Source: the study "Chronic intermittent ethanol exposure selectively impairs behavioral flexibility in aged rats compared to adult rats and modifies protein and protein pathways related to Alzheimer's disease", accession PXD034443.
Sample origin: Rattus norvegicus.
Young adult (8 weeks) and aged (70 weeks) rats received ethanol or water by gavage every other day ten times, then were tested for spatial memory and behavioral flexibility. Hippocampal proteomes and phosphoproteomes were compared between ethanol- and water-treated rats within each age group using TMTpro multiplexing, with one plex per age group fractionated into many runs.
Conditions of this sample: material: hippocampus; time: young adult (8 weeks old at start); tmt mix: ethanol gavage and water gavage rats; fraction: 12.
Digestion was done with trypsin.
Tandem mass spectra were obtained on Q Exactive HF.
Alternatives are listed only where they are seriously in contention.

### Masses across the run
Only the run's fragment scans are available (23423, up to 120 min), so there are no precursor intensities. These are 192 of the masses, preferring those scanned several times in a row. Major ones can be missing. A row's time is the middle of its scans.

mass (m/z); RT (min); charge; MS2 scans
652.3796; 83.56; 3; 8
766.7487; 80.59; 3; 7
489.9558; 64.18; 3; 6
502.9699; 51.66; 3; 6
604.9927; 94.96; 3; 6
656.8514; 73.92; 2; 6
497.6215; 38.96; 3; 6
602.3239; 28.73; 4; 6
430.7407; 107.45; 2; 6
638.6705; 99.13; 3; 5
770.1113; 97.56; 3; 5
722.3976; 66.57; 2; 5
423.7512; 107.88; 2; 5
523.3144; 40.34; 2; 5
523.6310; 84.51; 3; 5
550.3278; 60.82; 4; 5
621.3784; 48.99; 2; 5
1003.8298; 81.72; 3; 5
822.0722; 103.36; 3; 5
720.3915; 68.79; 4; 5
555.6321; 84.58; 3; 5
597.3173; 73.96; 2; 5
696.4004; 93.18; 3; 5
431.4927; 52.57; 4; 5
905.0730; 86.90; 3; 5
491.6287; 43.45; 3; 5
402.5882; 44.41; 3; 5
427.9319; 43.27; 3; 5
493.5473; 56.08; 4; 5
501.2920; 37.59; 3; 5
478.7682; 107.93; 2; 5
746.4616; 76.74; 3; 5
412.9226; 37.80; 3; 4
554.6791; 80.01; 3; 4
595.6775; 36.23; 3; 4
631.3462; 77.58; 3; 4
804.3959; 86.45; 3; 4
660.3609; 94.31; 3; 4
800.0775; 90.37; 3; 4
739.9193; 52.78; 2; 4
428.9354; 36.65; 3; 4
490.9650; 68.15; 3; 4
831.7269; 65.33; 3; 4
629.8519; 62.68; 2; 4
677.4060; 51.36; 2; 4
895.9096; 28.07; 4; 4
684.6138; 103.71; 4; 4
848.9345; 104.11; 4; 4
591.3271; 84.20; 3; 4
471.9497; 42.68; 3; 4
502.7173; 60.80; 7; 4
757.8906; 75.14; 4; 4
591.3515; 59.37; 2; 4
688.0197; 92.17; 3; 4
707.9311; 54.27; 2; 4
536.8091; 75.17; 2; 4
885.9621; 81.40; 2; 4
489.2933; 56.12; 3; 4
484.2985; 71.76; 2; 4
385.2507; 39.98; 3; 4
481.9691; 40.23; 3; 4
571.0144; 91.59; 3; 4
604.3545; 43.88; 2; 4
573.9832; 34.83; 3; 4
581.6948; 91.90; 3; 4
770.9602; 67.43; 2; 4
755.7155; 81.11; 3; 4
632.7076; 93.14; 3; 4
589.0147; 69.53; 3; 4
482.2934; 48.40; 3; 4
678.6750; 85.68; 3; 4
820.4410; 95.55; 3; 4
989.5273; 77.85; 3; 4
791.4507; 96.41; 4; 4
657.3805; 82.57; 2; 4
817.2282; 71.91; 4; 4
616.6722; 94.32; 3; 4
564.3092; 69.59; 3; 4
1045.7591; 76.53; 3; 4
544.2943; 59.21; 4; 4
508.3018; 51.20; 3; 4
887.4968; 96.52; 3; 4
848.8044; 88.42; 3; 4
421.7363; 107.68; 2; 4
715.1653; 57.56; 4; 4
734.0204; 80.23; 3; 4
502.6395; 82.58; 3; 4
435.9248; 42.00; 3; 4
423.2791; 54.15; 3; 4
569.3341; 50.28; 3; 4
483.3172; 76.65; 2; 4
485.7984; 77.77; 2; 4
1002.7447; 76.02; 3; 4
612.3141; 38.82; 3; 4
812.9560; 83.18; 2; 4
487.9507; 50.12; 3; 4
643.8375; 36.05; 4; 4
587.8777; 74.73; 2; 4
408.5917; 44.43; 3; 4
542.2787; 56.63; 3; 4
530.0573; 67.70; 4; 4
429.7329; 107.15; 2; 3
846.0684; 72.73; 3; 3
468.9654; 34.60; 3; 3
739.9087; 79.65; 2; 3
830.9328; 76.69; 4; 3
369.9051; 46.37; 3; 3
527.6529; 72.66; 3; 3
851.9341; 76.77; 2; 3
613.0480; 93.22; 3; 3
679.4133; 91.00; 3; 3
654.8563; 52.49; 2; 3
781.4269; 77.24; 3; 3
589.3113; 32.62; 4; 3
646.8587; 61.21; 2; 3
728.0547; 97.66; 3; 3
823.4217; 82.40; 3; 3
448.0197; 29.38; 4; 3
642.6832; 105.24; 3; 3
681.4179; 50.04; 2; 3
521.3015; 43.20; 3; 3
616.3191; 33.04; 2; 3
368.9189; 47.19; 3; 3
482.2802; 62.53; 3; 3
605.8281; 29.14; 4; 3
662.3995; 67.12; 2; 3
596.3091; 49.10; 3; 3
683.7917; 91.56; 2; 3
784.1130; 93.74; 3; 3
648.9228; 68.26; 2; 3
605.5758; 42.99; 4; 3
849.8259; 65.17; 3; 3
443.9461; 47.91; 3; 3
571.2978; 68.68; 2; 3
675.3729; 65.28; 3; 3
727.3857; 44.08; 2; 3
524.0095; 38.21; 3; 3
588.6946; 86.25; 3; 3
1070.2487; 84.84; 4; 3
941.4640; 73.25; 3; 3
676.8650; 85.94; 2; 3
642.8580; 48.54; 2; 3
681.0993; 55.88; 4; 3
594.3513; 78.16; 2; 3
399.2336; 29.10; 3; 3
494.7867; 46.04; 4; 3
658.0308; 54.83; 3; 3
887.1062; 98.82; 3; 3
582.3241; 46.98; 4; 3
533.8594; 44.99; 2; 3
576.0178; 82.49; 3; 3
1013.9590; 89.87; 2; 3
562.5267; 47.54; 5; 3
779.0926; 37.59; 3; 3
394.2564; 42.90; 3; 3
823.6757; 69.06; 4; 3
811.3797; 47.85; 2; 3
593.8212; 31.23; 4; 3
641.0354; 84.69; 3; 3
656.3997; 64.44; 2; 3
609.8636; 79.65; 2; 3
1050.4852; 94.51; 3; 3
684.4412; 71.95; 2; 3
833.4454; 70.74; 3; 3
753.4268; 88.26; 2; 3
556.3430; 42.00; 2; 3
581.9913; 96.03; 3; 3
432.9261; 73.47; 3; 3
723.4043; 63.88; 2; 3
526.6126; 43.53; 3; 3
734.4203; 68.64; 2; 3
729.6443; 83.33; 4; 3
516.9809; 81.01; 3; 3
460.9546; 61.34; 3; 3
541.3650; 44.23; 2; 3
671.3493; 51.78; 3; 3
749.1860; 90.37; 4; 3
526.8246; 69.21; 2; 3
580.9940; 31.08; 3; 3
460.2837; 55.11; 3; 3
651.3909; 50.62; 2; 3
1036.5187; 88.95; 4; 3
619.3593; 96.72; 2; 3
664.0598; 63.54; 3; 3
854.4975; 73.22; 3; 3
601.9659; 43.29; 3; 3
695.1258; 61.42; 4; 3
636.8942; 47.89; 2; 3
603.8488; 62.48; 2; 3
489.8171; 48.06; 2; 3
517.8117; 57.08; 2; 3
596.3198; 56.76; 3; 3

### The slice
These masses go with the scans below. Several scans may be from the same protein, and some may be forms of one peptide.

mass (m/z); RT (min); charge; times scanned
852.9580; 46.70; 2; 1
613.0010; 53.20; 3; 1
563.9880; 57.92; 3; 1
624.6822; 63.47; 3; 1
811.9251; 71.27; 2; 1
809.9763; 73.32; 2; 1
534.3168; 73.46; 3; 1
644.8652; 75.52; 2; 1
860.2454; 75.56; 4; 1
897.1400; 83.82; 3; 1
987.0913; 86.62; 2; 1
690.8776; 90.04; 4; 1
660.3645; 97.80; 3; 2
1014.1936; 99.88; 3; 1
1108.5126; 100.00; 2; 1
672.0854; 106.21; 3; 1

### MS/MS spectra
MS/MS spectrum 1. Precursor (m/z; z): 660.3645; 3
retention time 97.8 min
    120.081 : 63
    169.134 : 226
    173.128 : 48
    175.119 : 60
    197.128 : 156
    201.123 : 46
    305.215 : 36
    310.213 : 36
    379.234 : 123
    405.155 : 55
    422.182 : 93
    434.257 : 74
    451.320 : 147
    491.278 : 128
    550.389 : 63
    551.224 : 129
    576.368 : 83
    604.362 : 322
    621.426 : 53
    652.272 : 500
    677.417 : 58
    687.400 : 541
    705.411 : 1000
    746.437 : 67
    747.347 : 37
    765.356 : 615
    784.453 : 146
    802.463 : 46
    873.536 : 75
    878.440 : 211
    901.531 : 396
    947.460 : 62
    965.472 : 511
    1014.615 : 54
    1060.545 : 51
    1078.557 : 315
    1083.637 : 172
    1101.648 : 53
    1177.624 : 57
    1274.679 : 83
Likeliest peptide: [+304.2071]-EGLTPVLSLLTEC[+57.0215]SR
How sure: 0.99
Protein: Chaperone Ric-8B (Ric8b, Q80ZG0)
Peak assignments: b_4 = 705.411, y_6 = 765.356, b_4-18 = 687.400, y_8 = 965.472, y_5 = 652.272, b_6 = 901.531, b_3 = 604.362, y_9 = 1078.557, int PV-28 = 169.134, y_7 = 878.440, b_8-18 = 1083.637, int PV = 197.128, b_5-18 = 784.453, y_4 = 551.224, b_2 = 491.278, y_3 = 422.182, a_3 = 576.368, y_11 = 1274.679, a_6 = 873.536, b_1 = 434.257, y_8-18 = 947.460, y_1 = 175.119, a_4 = 677.417, y_10 = 1177.624, y_3-17 = 405.155, b_7 = 1014.615, b_8 = 1101.648, y_9-18 = 1060.545, int LS-28 = 173.128, int LS = 201.123, b_5 = 802.463, y_6-18 = 747.347, int PVL = 310.213, whole tag = 305.215

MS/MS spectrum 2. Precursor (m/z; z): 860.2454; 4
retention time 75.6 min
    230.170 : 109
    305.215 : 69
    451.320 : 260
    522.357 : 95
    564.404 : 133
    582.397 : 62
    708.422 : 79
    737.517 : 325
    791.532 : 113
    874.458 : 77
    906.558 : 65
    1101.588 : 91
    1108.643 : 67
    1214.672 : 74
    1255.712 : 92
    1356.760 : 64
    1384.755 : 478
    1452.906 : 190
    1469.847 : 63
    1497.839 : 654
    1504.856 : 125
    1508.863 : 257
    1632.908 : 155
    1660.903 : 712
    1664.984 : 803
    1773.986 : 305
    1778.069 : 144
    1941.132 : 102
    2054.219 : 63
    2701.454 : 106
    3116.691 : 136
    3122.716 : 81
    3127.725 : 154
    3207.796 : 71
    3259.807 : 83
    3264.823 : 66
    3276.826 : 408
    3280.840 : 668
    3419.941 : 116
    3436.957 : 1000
Likeliest peptide: [+304.2071]-K[+304.2071]PNC[+57.0215]FELYIPDNK[+304.2071]DQVIK[+304.2071]
How sure: 0.99
Protein: Cytohesin-1 (Cyth1, P97694)
Peak assignments: y_9 = 1664.984, b_8 = 1660.903, b_7 = 1497.839, b_6 = 1384.755, b_1 = 737.517, b_9 = 1773.986, y_1 = 451.320, y_7 = 1452.906, a_8 = 1632.908, y_10 = 1778.069, y_2 = 564.404, y_4 = 791.532, y_17 = 2701.454, y_11 = 1941.132, b_5 = 1255.712, int PDNK[+304.2071]D = 874.458, whole tag = 305.215, b_4 = 1108.643, y_5 = 906.558, a_6 = 1356.760, y_12 = 2054.219, a_7 = 1469.847

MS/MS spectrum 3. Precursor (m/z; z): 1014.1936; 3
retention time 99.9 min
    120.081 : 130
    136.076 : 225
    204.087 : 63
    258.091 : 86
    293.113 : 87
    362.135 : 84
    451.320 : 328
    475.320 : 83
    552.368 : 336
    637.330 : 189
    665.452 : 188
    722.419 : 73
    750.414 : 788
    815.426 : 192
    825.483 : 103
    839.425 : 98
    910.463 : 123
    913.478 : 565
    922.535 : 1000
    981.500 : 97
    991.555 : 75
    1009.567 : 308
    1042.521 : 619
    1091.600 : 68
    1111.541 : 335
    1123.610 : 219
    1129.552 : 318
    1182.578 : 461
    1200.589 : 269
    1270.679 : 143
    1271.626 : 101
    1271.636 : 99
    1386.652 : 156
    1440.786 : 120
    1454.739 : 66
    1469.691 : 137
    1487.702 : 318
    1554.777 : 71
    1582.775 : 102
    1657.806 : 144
Likeliest peptide: [+304.2071]-MSNIYESAAN[+0.9840]TLGIFNSPC[+57.0215]LTK[+304.2071]
How sure: 0.99
Protein: Copine 4 (Cpne4, A0ABK0LVU1)
Peak assignments: y_5 = 922.535, b_4 = 750.414, b_6 = 1042.521, b_5 = 913.478, b_8-18 = 1182.578, y_2 = 552.368, b_7-18 = 1111.541, y_1 = 451.320, b_11 = 1487.702, b_7 = 1129.552, y_6 = 1009.567, b_8 = 1200.589, immonium Y = 136.076, y_7 = 1123.610, b_3 = 637.330, y_3 = 665.452, b_10 = 1386.652, b_13 = 1657.806, y_8 = 1270.679, b_11-18 = 1469.691, immonium F = 120.081, y_10 = 1440.786, y_4 = 825.483, b_12-18 = 1582.775, b_9 = 1271.626, int YE = 293.113, int PC[+57.0215] = 258.091, y_6-18 = 991.555, a_4 = 722.419

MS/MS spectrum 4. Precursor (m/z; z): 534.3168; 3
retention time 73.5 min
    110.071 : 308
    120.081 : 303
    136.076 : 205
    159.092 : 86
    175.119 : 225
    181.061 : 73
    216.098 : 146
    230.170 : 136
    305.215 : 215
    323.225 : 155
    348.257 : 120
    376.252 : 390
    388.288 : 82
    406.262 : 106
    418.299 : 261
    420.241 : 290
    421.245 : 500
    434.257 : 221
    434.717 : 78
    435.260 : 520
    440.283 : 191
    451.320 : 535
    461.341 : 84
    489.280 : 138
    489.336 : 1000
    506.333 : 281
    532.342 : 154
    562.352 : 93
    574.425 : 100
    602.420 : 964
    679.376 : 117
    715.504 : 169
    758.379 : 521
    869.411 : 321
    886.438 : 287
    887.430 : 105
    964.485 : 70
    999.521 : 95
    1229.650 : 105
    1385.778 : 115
Likeliest peptide: [+304.2071]-ALLLQGT[-18.0106]ESLNR
How sure: 0.65
Not ruled out: [+304.2071]-ALLLQGTE[-18.0106]SLNR, 0.25
Protein: Vesicle transport through interaction with t-SNAREs homolog 1B (Vti1b, P58200)
Peak assignments (best match): b_2 = 489.336, b_3 = 602.420, y_7 = 758.379, b_1 = 376.252, y_8-17 = 869.411, y_8 = 886.438, y_1 = 175.119, whole tag = 305.215, b_4 = 715.504, y_4 = 489.280, a_1 = 348.257, a_3 = 574.425, y_9 = 999.521, a_2 = 461.341, y_8-18^2 = 434.717

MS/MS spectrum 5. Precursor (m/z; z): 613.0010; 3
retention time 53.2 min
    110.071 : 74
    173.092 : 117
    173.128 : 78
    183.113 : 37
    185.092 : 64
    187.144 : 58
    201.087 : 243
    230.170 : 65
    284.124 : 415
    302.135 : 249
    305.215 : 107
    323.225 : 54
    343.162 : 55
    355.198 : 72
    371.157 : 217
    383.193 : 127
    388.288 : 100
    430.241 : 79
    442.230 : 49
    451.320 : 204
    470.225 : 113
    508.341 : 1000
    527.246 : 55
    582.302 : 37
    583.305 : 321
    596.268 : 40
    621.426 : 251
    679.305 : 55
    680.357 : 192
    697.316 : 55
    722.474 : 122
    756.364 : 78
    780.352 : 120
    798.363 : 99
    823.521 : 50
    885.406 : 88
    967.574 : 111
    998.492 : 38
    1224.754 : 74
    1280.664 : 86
Likeliest peptide: AETVPSGEVGSTTLGK[+304.2071]
How sure: 0.99
Protein: G protein-regulated inducer of neurite outgrowth 1 (Gprin1, A0A8I6AJM0)
Peak assignments: y_2 = 508.341, b_3-18 = 284.124, y_3 = 621.426, b_3 = 302.135, b_2 = 201.087, int PSGE = 371.157, y_1 = 451.320, b_4-18 = 383.193, y_4 = 722.474, a_2 = 173.092, int PSGEV = 470.225, y_7 = 967.574, whole tag = 305.215, int PS = 185.092, int PSGEVG = 527.246, int GEVG = 343.162, y_5 = 823.521

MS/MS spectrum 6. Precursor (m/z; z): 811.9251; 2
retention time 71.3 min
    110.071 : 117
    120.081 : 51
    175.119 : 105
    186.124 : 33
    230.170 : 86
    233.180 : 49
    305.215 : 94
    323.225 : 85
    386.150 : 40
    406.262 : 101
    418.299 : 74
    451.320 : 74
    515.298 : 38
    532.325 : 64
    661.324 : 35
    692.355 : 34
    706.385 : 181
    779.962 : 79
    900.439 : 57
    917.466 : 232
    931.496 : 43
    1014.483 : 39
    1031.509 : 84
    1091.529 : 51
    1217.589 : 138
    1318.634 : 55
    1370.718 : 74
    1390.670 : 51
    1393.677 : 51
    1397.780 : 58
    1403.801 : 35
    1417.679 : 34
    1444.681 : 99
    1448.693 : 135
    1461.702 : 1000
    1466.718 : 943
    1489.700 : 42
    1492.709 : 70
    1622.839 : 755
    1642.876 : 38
Likeliest peptide: [+304.2071]-TWNPQC[+57.0215]PIFR
How sure: 0.99
Protein: P2X purinoceptor 7 (P2rx7, Q64663)
Peak assignments: parent = 1622.839, y_7 = 917.466, b_3 = 706.385, y_9 = 1217.589, y_1 = 175.119, b_1 = 406.262, whole tag = 305.215, y_8 = 1031.509, y_4 = 532.325, y_7-17 = 900.439, b_6 = 1091.529, immonium F = 120.081, b_5 = 931.496, int PQC[+57.0215] = 386.150, y_8-17 = 1014.483, y_4-17 = 515.298, y_5 = 692.355

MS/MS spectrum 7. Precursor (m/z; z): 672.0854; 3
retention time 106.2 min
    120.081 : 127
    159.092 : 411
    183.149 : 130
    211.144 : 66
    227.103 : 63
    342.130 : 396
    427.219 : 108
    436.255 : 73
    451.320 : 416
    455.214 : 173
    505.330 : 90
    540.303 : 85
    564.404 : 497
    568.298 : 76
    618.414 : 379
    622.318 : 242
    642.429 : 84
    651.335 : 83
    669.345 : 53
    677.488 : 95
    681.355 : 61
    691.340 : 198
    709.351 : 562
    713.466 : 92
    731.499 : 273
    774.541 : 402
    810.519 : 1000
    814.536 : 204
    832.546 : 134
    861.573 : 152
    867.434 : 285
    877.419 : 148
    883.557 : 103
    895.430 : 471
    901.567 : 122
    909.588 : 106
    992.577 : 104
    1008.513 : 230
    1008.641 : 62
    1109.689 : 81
Likeliest peptide: [+304.2071]-SLLLTC[+57.0215]LVPAGLLALR
How sure: 0.99
Protein: N-acetylaspartate synthetase (Nat8l, D3ZVU9)
Peak assignments: y_8 = 810.519, b_3 = 618.414, b_4 = 731.499, b_5-18 = 814.536, b_5 = 832.546, y_9 = 909.588, b_6 = 992.577, y_7 = 713.466, b_2 = 505.330, y_6 = 642.429
Apparently also in the isolation window: [+304.2071]-MGESWIPEDLLTFSPILK[+304.2071], 4+, precursor 671.88. Ions: y_1 = 451.320, y_2 = 564.404, b_3 = 622.318, y_3 = 677.488, b_4 = 709.351, y_4 = 774.541, y_5 = 861.573, b_5 = 895.430, b_6 = 1008.513, y_6 = 1008.641, y_7 = 1109.689

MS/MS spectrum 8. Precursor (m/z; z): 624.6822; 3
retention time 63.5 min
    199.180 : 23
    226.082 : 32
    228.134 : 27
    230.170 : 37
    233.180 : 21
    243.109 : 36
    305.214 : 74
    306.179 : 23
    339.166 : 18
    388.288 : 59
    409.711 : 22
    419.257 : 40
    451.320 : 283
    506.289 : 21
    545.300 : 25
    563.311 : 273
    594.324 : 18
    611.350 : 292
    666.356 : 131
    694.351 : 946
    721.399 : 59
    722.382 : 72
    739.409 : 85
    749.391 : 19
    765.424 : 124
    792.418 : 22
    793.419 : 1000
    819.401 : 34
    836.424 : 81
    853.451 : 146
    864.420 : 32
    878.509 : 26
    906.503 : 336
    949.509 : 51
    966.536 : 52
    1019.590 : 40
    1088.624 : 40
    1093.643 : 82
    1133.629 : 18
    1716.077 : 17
Likeliest peptide: [+304.2071]-NSGMVILNQC[+57.0215]K[+304.2071]
How sure: 0.99
Protein: Copine 4 (Cpne4, A0ABK0LVU1)
Peak assignments: b_5 = 793.419, b_4 = 694.351, b_6 = 906.503, y_2 = 611.350, y_1 = 451.320, b_3 = 563.311, y_4 = 853.451, a_4 = 666.356, a_5 = 765.424, y_3 = 739.409, y_4-17 = 836.424, whole tag = 305.214, y_3-17 = 722.382, y_3-18 = 721.399, y_5 = 966.536, y_5-17 = 949.509, b_7 = 1019.590, b_1 = 419.257, int NQ = 243.109, int LN = 228.134, a_6 = 878.509, b_3-18 = 545.300, y_2^2 = 306.179, b_2 = 506.289, y_2-17 = 594.324, b_8 = 1133.629

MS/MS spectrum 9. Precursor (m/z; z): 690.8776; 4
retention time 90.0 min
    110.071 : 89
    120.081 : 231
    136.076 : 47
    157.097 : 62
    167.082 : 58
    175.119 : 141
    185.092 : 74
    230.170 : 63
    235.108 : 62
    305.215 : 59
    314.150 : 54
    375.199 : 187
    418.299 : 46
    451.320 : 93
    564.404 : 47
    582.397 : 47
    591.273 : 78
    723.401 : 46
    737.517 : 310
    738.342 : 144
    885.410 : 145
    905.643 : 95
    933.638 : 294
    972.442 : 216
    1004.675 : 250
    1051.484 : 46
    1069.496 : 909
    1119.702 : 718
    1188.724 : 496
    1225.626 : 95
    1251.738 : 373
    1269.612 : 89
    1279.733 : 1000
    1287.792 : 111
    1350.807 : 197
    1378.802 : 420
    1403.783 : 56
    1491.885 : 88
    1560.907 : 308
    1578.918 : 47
Likeliest peptide: [+304.2071]-K[+304.2071]PVADC[+57.0215]VISIPSFFTDAER
How sure: 0.99
Protein: Heat shock 70 kDa protein 4L (Hspa4l, F7F2F3)
Peak assignments: b_6 = 1279.733, y_9 = 1069.496, b_5 = 1119.702, b_7 = 1378.802, a_6 = 1251.738, b_1 = 737.517, b_9-18 = 1560.907, b_3 = 933.638, b_4 = 1004.675, immonium F = 120.081, y_8 = 972.442, a_7 = 1350.807, y_3 = 375.199, y_7 = 885.410, y_6 = 738.342, y_1 = 175.119, a_3 = 905.643, y_11 = 1269.612, b_8 = 1491.885, y_5 = 591.273, int PS = 185.092, int SF = 235.108, int PS-28 = 157.097, whole tag = 305.215, int PS-18 = 167.082, b_9 = 1578.918, y_9-18 = 1051.484

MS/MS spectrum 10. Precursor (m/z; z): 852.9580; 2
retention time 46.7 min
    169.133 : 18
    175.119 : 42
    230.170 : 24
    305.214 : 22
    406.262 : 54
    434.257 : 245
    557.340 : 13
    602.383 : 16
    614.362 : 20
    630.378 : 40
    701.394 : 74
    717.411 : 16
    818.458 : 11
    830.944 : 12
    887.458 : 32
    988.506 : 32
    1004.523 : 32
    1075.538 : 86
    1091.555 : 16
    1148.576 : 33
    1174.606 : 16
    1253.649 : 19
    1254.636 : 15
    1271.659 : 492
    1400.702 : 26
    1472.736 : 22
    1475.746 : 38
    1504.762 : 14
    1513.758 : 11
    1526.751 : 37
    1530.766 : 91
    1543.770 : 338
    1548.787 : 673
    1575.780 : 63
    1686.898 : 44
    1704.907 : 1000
Likeliest peptide: [+304.2071]-EPVSTGESGPVSVR
How sure: 0.99
Protein: G protein-regulated inducer of neurite outgrowth 1 (Gprin1, A0A8I6AJM0)
Peak assignments: parent = 1704.907, y_13 = 1271.659, b_1 = 434.257, y_11 = 1075.538, y_7 = 701.394, a_1 = 406.262, y_1 = 175.119, b_3 = 630.378, b_9 = 1148.576, y_10 = 988.506, y_9 = 887.458, b_7 = 1004.523, whole tag = 305.214, y_6 = 614.362, y_13-18 = 1253.649, b_8 = 1091.555, y_12 = 1174.606, b_4 = 717.411, a_3 = 602.383, y_13-17 = 1254.636, y_5 = 557.340, b_5 = 818.458

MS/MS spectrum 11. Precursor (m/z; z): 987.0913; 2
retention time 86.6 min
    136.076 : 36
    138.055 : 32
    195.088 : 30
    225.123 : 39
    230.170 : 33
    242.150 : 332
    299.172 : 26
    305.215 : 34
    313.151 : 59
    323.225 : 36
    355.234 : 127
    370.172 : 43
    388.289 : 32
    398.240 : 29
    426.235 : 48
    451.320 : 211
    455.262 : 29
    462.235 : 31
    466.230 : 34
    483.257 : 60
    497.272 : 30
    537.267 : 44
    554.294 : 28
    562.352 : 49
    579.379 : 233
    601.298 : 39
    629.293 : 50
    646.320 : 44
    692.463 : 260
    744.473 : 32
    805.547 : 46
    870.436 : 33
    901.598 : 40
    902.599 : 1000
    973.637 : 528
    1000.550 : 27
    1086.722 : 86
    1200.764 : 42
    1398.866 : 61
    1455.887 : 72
Likeliest peptide: LQLYGPTNIAPIIQK[+304.2071]
How sure: 0.99
Protein: Copine 4 (Cpne4, A0ABK0LVU1)
Peak assignments: y_5 = 902.599, y_6 = 973.637, b_2 = 242.150, y_3 = 692.463, y_2 = 579.379, y_1 = 451.320, b_3 = 355.234, y_7 = 1086.722, y_11 = 1455.887, y_10 = 1398.866, int PTN = 313.151, y_2-17 = 562.352, int PTNI = 426.235, y_4 = 805.547, int GPTN = 370.172, y_8 = 1200.764, b_2-17 = 225.123, immonium Y = 136.076, whole tag = 305.215, b_8-17 = 870.436, int QLYG = 462.235, int PTNIA = 497.272, b_9 = 1000.550, int NIA = 299.172

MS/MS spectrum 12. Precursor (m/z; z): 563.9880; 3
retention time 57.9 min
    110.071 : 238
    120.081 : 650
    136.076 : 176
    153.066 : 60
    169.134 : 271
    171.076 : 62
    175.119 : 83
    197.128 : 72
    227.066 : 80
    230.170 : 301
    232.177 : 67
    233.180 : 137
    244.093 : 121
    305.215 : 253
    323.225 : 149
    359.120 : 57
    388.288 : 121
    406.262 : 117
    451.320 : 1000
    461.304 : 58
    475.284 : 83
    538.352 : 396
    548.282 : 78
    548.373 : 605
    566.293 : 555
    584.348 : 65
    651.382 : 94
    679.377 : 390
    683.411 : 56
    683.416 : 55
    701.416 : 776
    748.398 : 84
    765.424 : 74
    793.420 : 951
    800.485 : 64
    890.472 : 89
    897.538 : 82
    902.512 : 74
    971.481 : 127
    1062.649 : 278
Likeliest peptide: [+304.2071]-TC[+57.0215]INPVYSK[+304.2071]
How sure: 0.99
Protein: Copine 4 (Cpne4, A0ABK0LVU1)
Peak assignments: y_1 = 451.320, b_4 = 793.420, y_3 = 701.416, b_2 = 566.293, y_2 = 538.352, b_3 = 679.377, int PV-28 = 169.134, whole tag = 305.215, immonium Y = 136.076, b_1 = 406.262, a_3 = 651.382, b_5 = 890.472, y_5 = 897.538, b_2-18 = 548.282, a_4 = 765.424, int PV = 197.128, y_4 = 800.485, y_3-18 = 683.411

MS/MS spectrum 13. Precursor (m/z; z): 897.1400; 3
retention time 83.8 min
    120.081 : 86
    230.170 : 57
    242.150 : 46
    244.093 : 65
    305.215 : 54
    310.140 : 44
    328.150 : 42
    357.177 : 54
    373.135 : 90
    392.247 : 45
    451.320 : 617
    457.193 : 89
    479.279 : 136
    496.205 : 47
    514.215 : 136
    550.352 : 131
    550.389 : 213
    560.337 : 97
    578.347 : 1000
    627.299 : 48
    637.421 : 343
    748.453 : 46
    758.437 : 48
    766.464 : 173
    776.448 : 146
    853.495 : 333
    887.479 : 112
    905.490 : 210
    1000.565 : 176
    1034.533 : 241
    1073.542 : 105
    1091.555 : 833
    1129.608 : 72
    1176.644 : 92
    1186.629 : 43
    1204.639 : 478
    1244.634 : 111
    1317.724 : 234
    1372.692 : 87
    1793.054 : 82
Likeliest peptide: [+304.2071]-SSVPTEEGLIQDEFSESVK[+304.2071]
How sure: 0.99
Protein: Leucyl-cystinyl aminopeptidase (Lnpep, P97629)
Peak assignments: b_3 = 578.347, b_8 = 1091.555, y_1 = 451.320, b_9 = 1204.639, y_3 = 637.421, y_5 = 853.495, b_7 = 1034.533, b_10 = 1317.724, y_2 = 550.389, b_6 = 905.490, y_6 = 1000.565, y_4 = 766.464, b_5 = 776.448, b_2 = 479.279, int PTEEG = 514.215, a_3 = 550.352, b_6-18 = 887.479, y_8 = 1244.634, b_8-18 = 1073.542, b_3-18 = 560.337, a_9 = 1176.644, int QDE = 373.135, int PTEE = 457.193, y_9 = 1372.692, immonium F = 120.081, y_7 = 1129.608, int QD = 244.093, int IQD = 357.177, whole tag = 305.215, b_5-18 = 758.437, int PTEEGL = 627.299, y_4-18 = 748.453, int IQ = 242.150, b_1 = 392.247, int PTE-18 = 310.140, b_9-18 = 1186.629, int PTE = 328.150

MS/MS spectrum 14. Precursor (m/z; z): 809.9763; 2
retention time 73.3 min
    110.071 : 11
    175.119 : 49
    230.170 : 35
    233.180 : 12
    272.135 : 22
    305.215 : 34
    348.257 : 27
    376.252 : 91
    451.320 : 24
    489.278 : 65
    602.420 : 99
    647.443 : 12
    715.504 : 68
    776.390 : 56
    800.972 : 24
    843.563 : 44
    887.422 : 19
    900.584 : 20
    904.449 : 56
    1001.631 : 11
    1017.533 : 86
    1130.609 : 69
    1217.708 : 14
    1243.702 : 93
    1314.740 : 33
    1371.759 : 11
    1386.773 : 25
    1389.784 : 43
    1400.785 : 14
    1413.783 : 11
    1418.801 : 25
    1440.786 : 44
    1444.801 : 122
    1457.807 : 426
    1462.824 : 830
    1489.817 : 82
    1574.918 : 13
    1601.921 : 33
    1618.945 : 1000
Likeliest peptide: [+304.2071]-ALLLQGTESLNR
How sure: 0.99
Protein: Vesicle transport through interaction with t-SNAREs homolog 1B (Vti1b, P58200)
Peak assignments: parent = 1618.945, b_3 = 602.420, y_11 = 1243.702, b_1 = 376.252, y_9 = 1017.533, y_10 = 1130.609, b_4 = 715.504, y_4 = 489.278, y_8 = 904.449, y_7 = 776.390, y_1 = 175.119, b_5 = 843.563, whole tag = 305.215, a_1 = 348.257, parent-18^2 = 800.972, y_2-17 = 272.135, b_6 = 900.584, y_8-17 = 887.422, b_9 = 1217.708, b_7 = 1001.631

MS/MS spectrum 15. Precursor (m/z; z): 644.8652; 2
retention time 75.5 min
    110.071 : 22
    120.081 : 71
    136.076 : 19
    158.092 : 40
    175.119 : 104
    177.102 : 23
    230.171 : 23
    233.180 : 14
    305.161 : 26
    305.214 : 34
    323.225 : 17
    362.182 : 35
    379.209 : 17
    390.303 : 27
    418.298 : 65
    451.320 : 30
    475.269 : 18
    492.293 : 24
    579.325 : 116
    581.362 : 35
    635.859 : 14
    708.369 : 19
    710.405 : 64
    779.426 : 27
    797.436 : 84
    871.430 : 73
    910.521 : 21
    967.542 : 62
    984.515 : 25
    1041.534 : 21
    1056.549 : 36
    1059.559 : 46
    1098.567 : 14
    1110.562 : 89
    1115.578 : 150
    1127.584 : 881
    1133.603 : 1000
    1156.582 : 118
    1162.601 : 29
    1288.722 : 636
Likeliest peptide: [+304.2071]-LYESLGFR
How sure: 0.99
Protein: N-acetylaspartate synthetase (Nat8l, D3ZVU9)
Peak assignments: parent = 1288.722, y_5 = 579.325, y_1 = 175.119, b_4 = 797.436, y_7 = 871.430, immonium F = 120.081, b_1 = 418.298, b_3 = 710.405, b_6 = 967.542, y_1-17 = 158.092, b_2 = 581.362, y_3-17 = 362.182, whole tag = 305.214, a_1 = 390.303, b_4-18 = 779.426, y_2-17 = 305.161, y_4 = 492.293, b_5 = 910.521, immonium Y = 136.076, y_6 = 708.369, y_4-17 = 475.269, y_3 = 379.209, parent-18^2 = 635.859

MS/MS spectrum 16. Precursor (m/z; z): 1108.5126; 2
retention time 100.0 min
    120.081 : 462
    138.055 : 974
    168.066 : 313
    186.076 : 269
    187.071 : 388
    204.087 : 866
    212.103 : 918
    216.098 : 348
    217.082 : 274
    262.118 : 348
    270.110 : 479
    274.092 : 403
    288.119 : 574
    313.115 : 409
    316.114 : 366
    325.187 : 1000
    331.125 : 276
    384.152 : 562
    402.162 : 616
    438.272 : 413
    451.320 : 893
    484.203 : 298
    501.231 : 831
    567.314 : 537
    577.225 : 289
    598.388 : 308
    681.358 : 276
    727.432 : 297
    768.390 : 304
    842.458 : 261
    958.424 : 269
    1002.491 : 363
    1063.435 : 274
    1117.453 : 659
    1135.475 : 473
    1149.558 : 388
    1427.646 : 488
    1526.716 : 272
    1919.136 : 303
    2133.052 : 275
Likeliest peptide: NFDEALVDYFC[+57.0215]DEFK[+304.2071]
How sure: 0.99
Protein: Heat shock 70 kDa protein 4L (Hspa4l, F7F2F3)
Peak assignments: y_1 = 451.320, y_8 = 1427.646, immonium F = 120.081, y_6 = 1149.558, int DEA = 316.114, y_5 = 1002.491, b_2 = 262.118, y_2 = 598.388, y_3 = 727.432, b_5 = 577.225, y_9 = 1526.716, y_4 = 842.458

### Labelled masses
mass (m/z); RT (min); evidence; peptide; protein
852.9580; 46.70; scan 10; [+304.2071]-EPVSTGESGPVSVR; Gprin1
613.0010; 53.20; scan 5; AETVPSGEVGSTTLGK[+304.2071]; Gprin1
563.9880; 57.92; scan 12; [+304.2071]-TC[+57.0215]INPVYSK[+304.2071]; Cpne4
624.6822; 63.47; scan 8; [+304.2071]-NSGMVILNQC[+57.0215]K[+304.2071]; Cpne4
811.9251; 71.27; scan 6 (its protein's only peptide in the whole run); [+304.2071]-TWNPQC[+57.0215]PIFR; P2rx7 (rests on one peptide)
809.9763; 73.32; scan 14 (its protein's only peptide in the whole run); [+304.2071]-ALLLQGTESLNR; Vti1b (rests on one peptide)
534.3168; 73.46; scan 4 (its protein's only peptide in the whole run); [+304.2071]-ALLLQGT[-18.0106]ESLNR (site uncertain); Vti1b (rests on one peptide)
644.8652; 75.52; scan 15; [+304.2071]-LYESLGFR; Nat8l
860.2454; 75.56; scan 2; [+304.2071]-K[+304.2071]PNC[+57.0215]FELYIPDNK[+304.2071]DQVIK[+304.2071]; Cyth1
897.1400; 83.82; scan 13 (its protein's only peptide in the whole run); [+304.2071]-SSVPTEEGLIQDEFSESVK[+304.2071]; Lnpep (rests on one peptide)
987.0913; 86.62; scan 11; LQLYGPTNIAPIIQK[+304.2071]; Cpne4
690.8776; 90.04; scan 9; [+304.2071]-K[+304.2071]PVADC[+57.0215]VISIPSFFTDAER; Hspa4l
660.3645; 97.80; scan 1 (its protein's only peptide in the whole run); [+304.2071]-EGLTPVLSLLTEC[+57.0215]SR; Ric8b (rests on one peptide)
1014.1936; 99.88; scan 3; [+304.2071]-MSNIYESAAN[+0.9840]TLGIFNSPC[+57.0215]LTK[+304.2071]; Cpne4
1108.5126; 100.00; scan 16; NFDEALVDYFC[+57.0215]DEFK[+304.2071]; Hspa4l
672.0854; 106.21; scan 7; [+304.2071]-SLLLTC[+57.0215]LVPAGLLALR; Nat8l

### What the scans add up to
- Scans 3, 8, 11 and 12: 4 peptides of Copine 4 (Cpne4, A0ABK0LVU1). These scans cover residues 22-43, 87-95, 297-307 and 423-437 of its 575 residues.
- Scans 5 and 10: 2 peptides of G protein-regulated inducer of neurite outgrowth 1 (Gprin1, A0A8I6AJM0). These scans cover residues 298-311 and 478-493 of its 914 residues.
- Scans 7 and 15: 2 peptides of N-acetylaspartate synthetase (Nat8l, D3ZVU9). These scans cover residues 131-146 and 255-262 of its 299 residues.
- Scans 9 and 16: 2 peptides of Heat shock 70 kDa protein 4L (Hspa4l, F7F2F3). These scans cover residues 314-332 and 414-428 of its 1017 residues.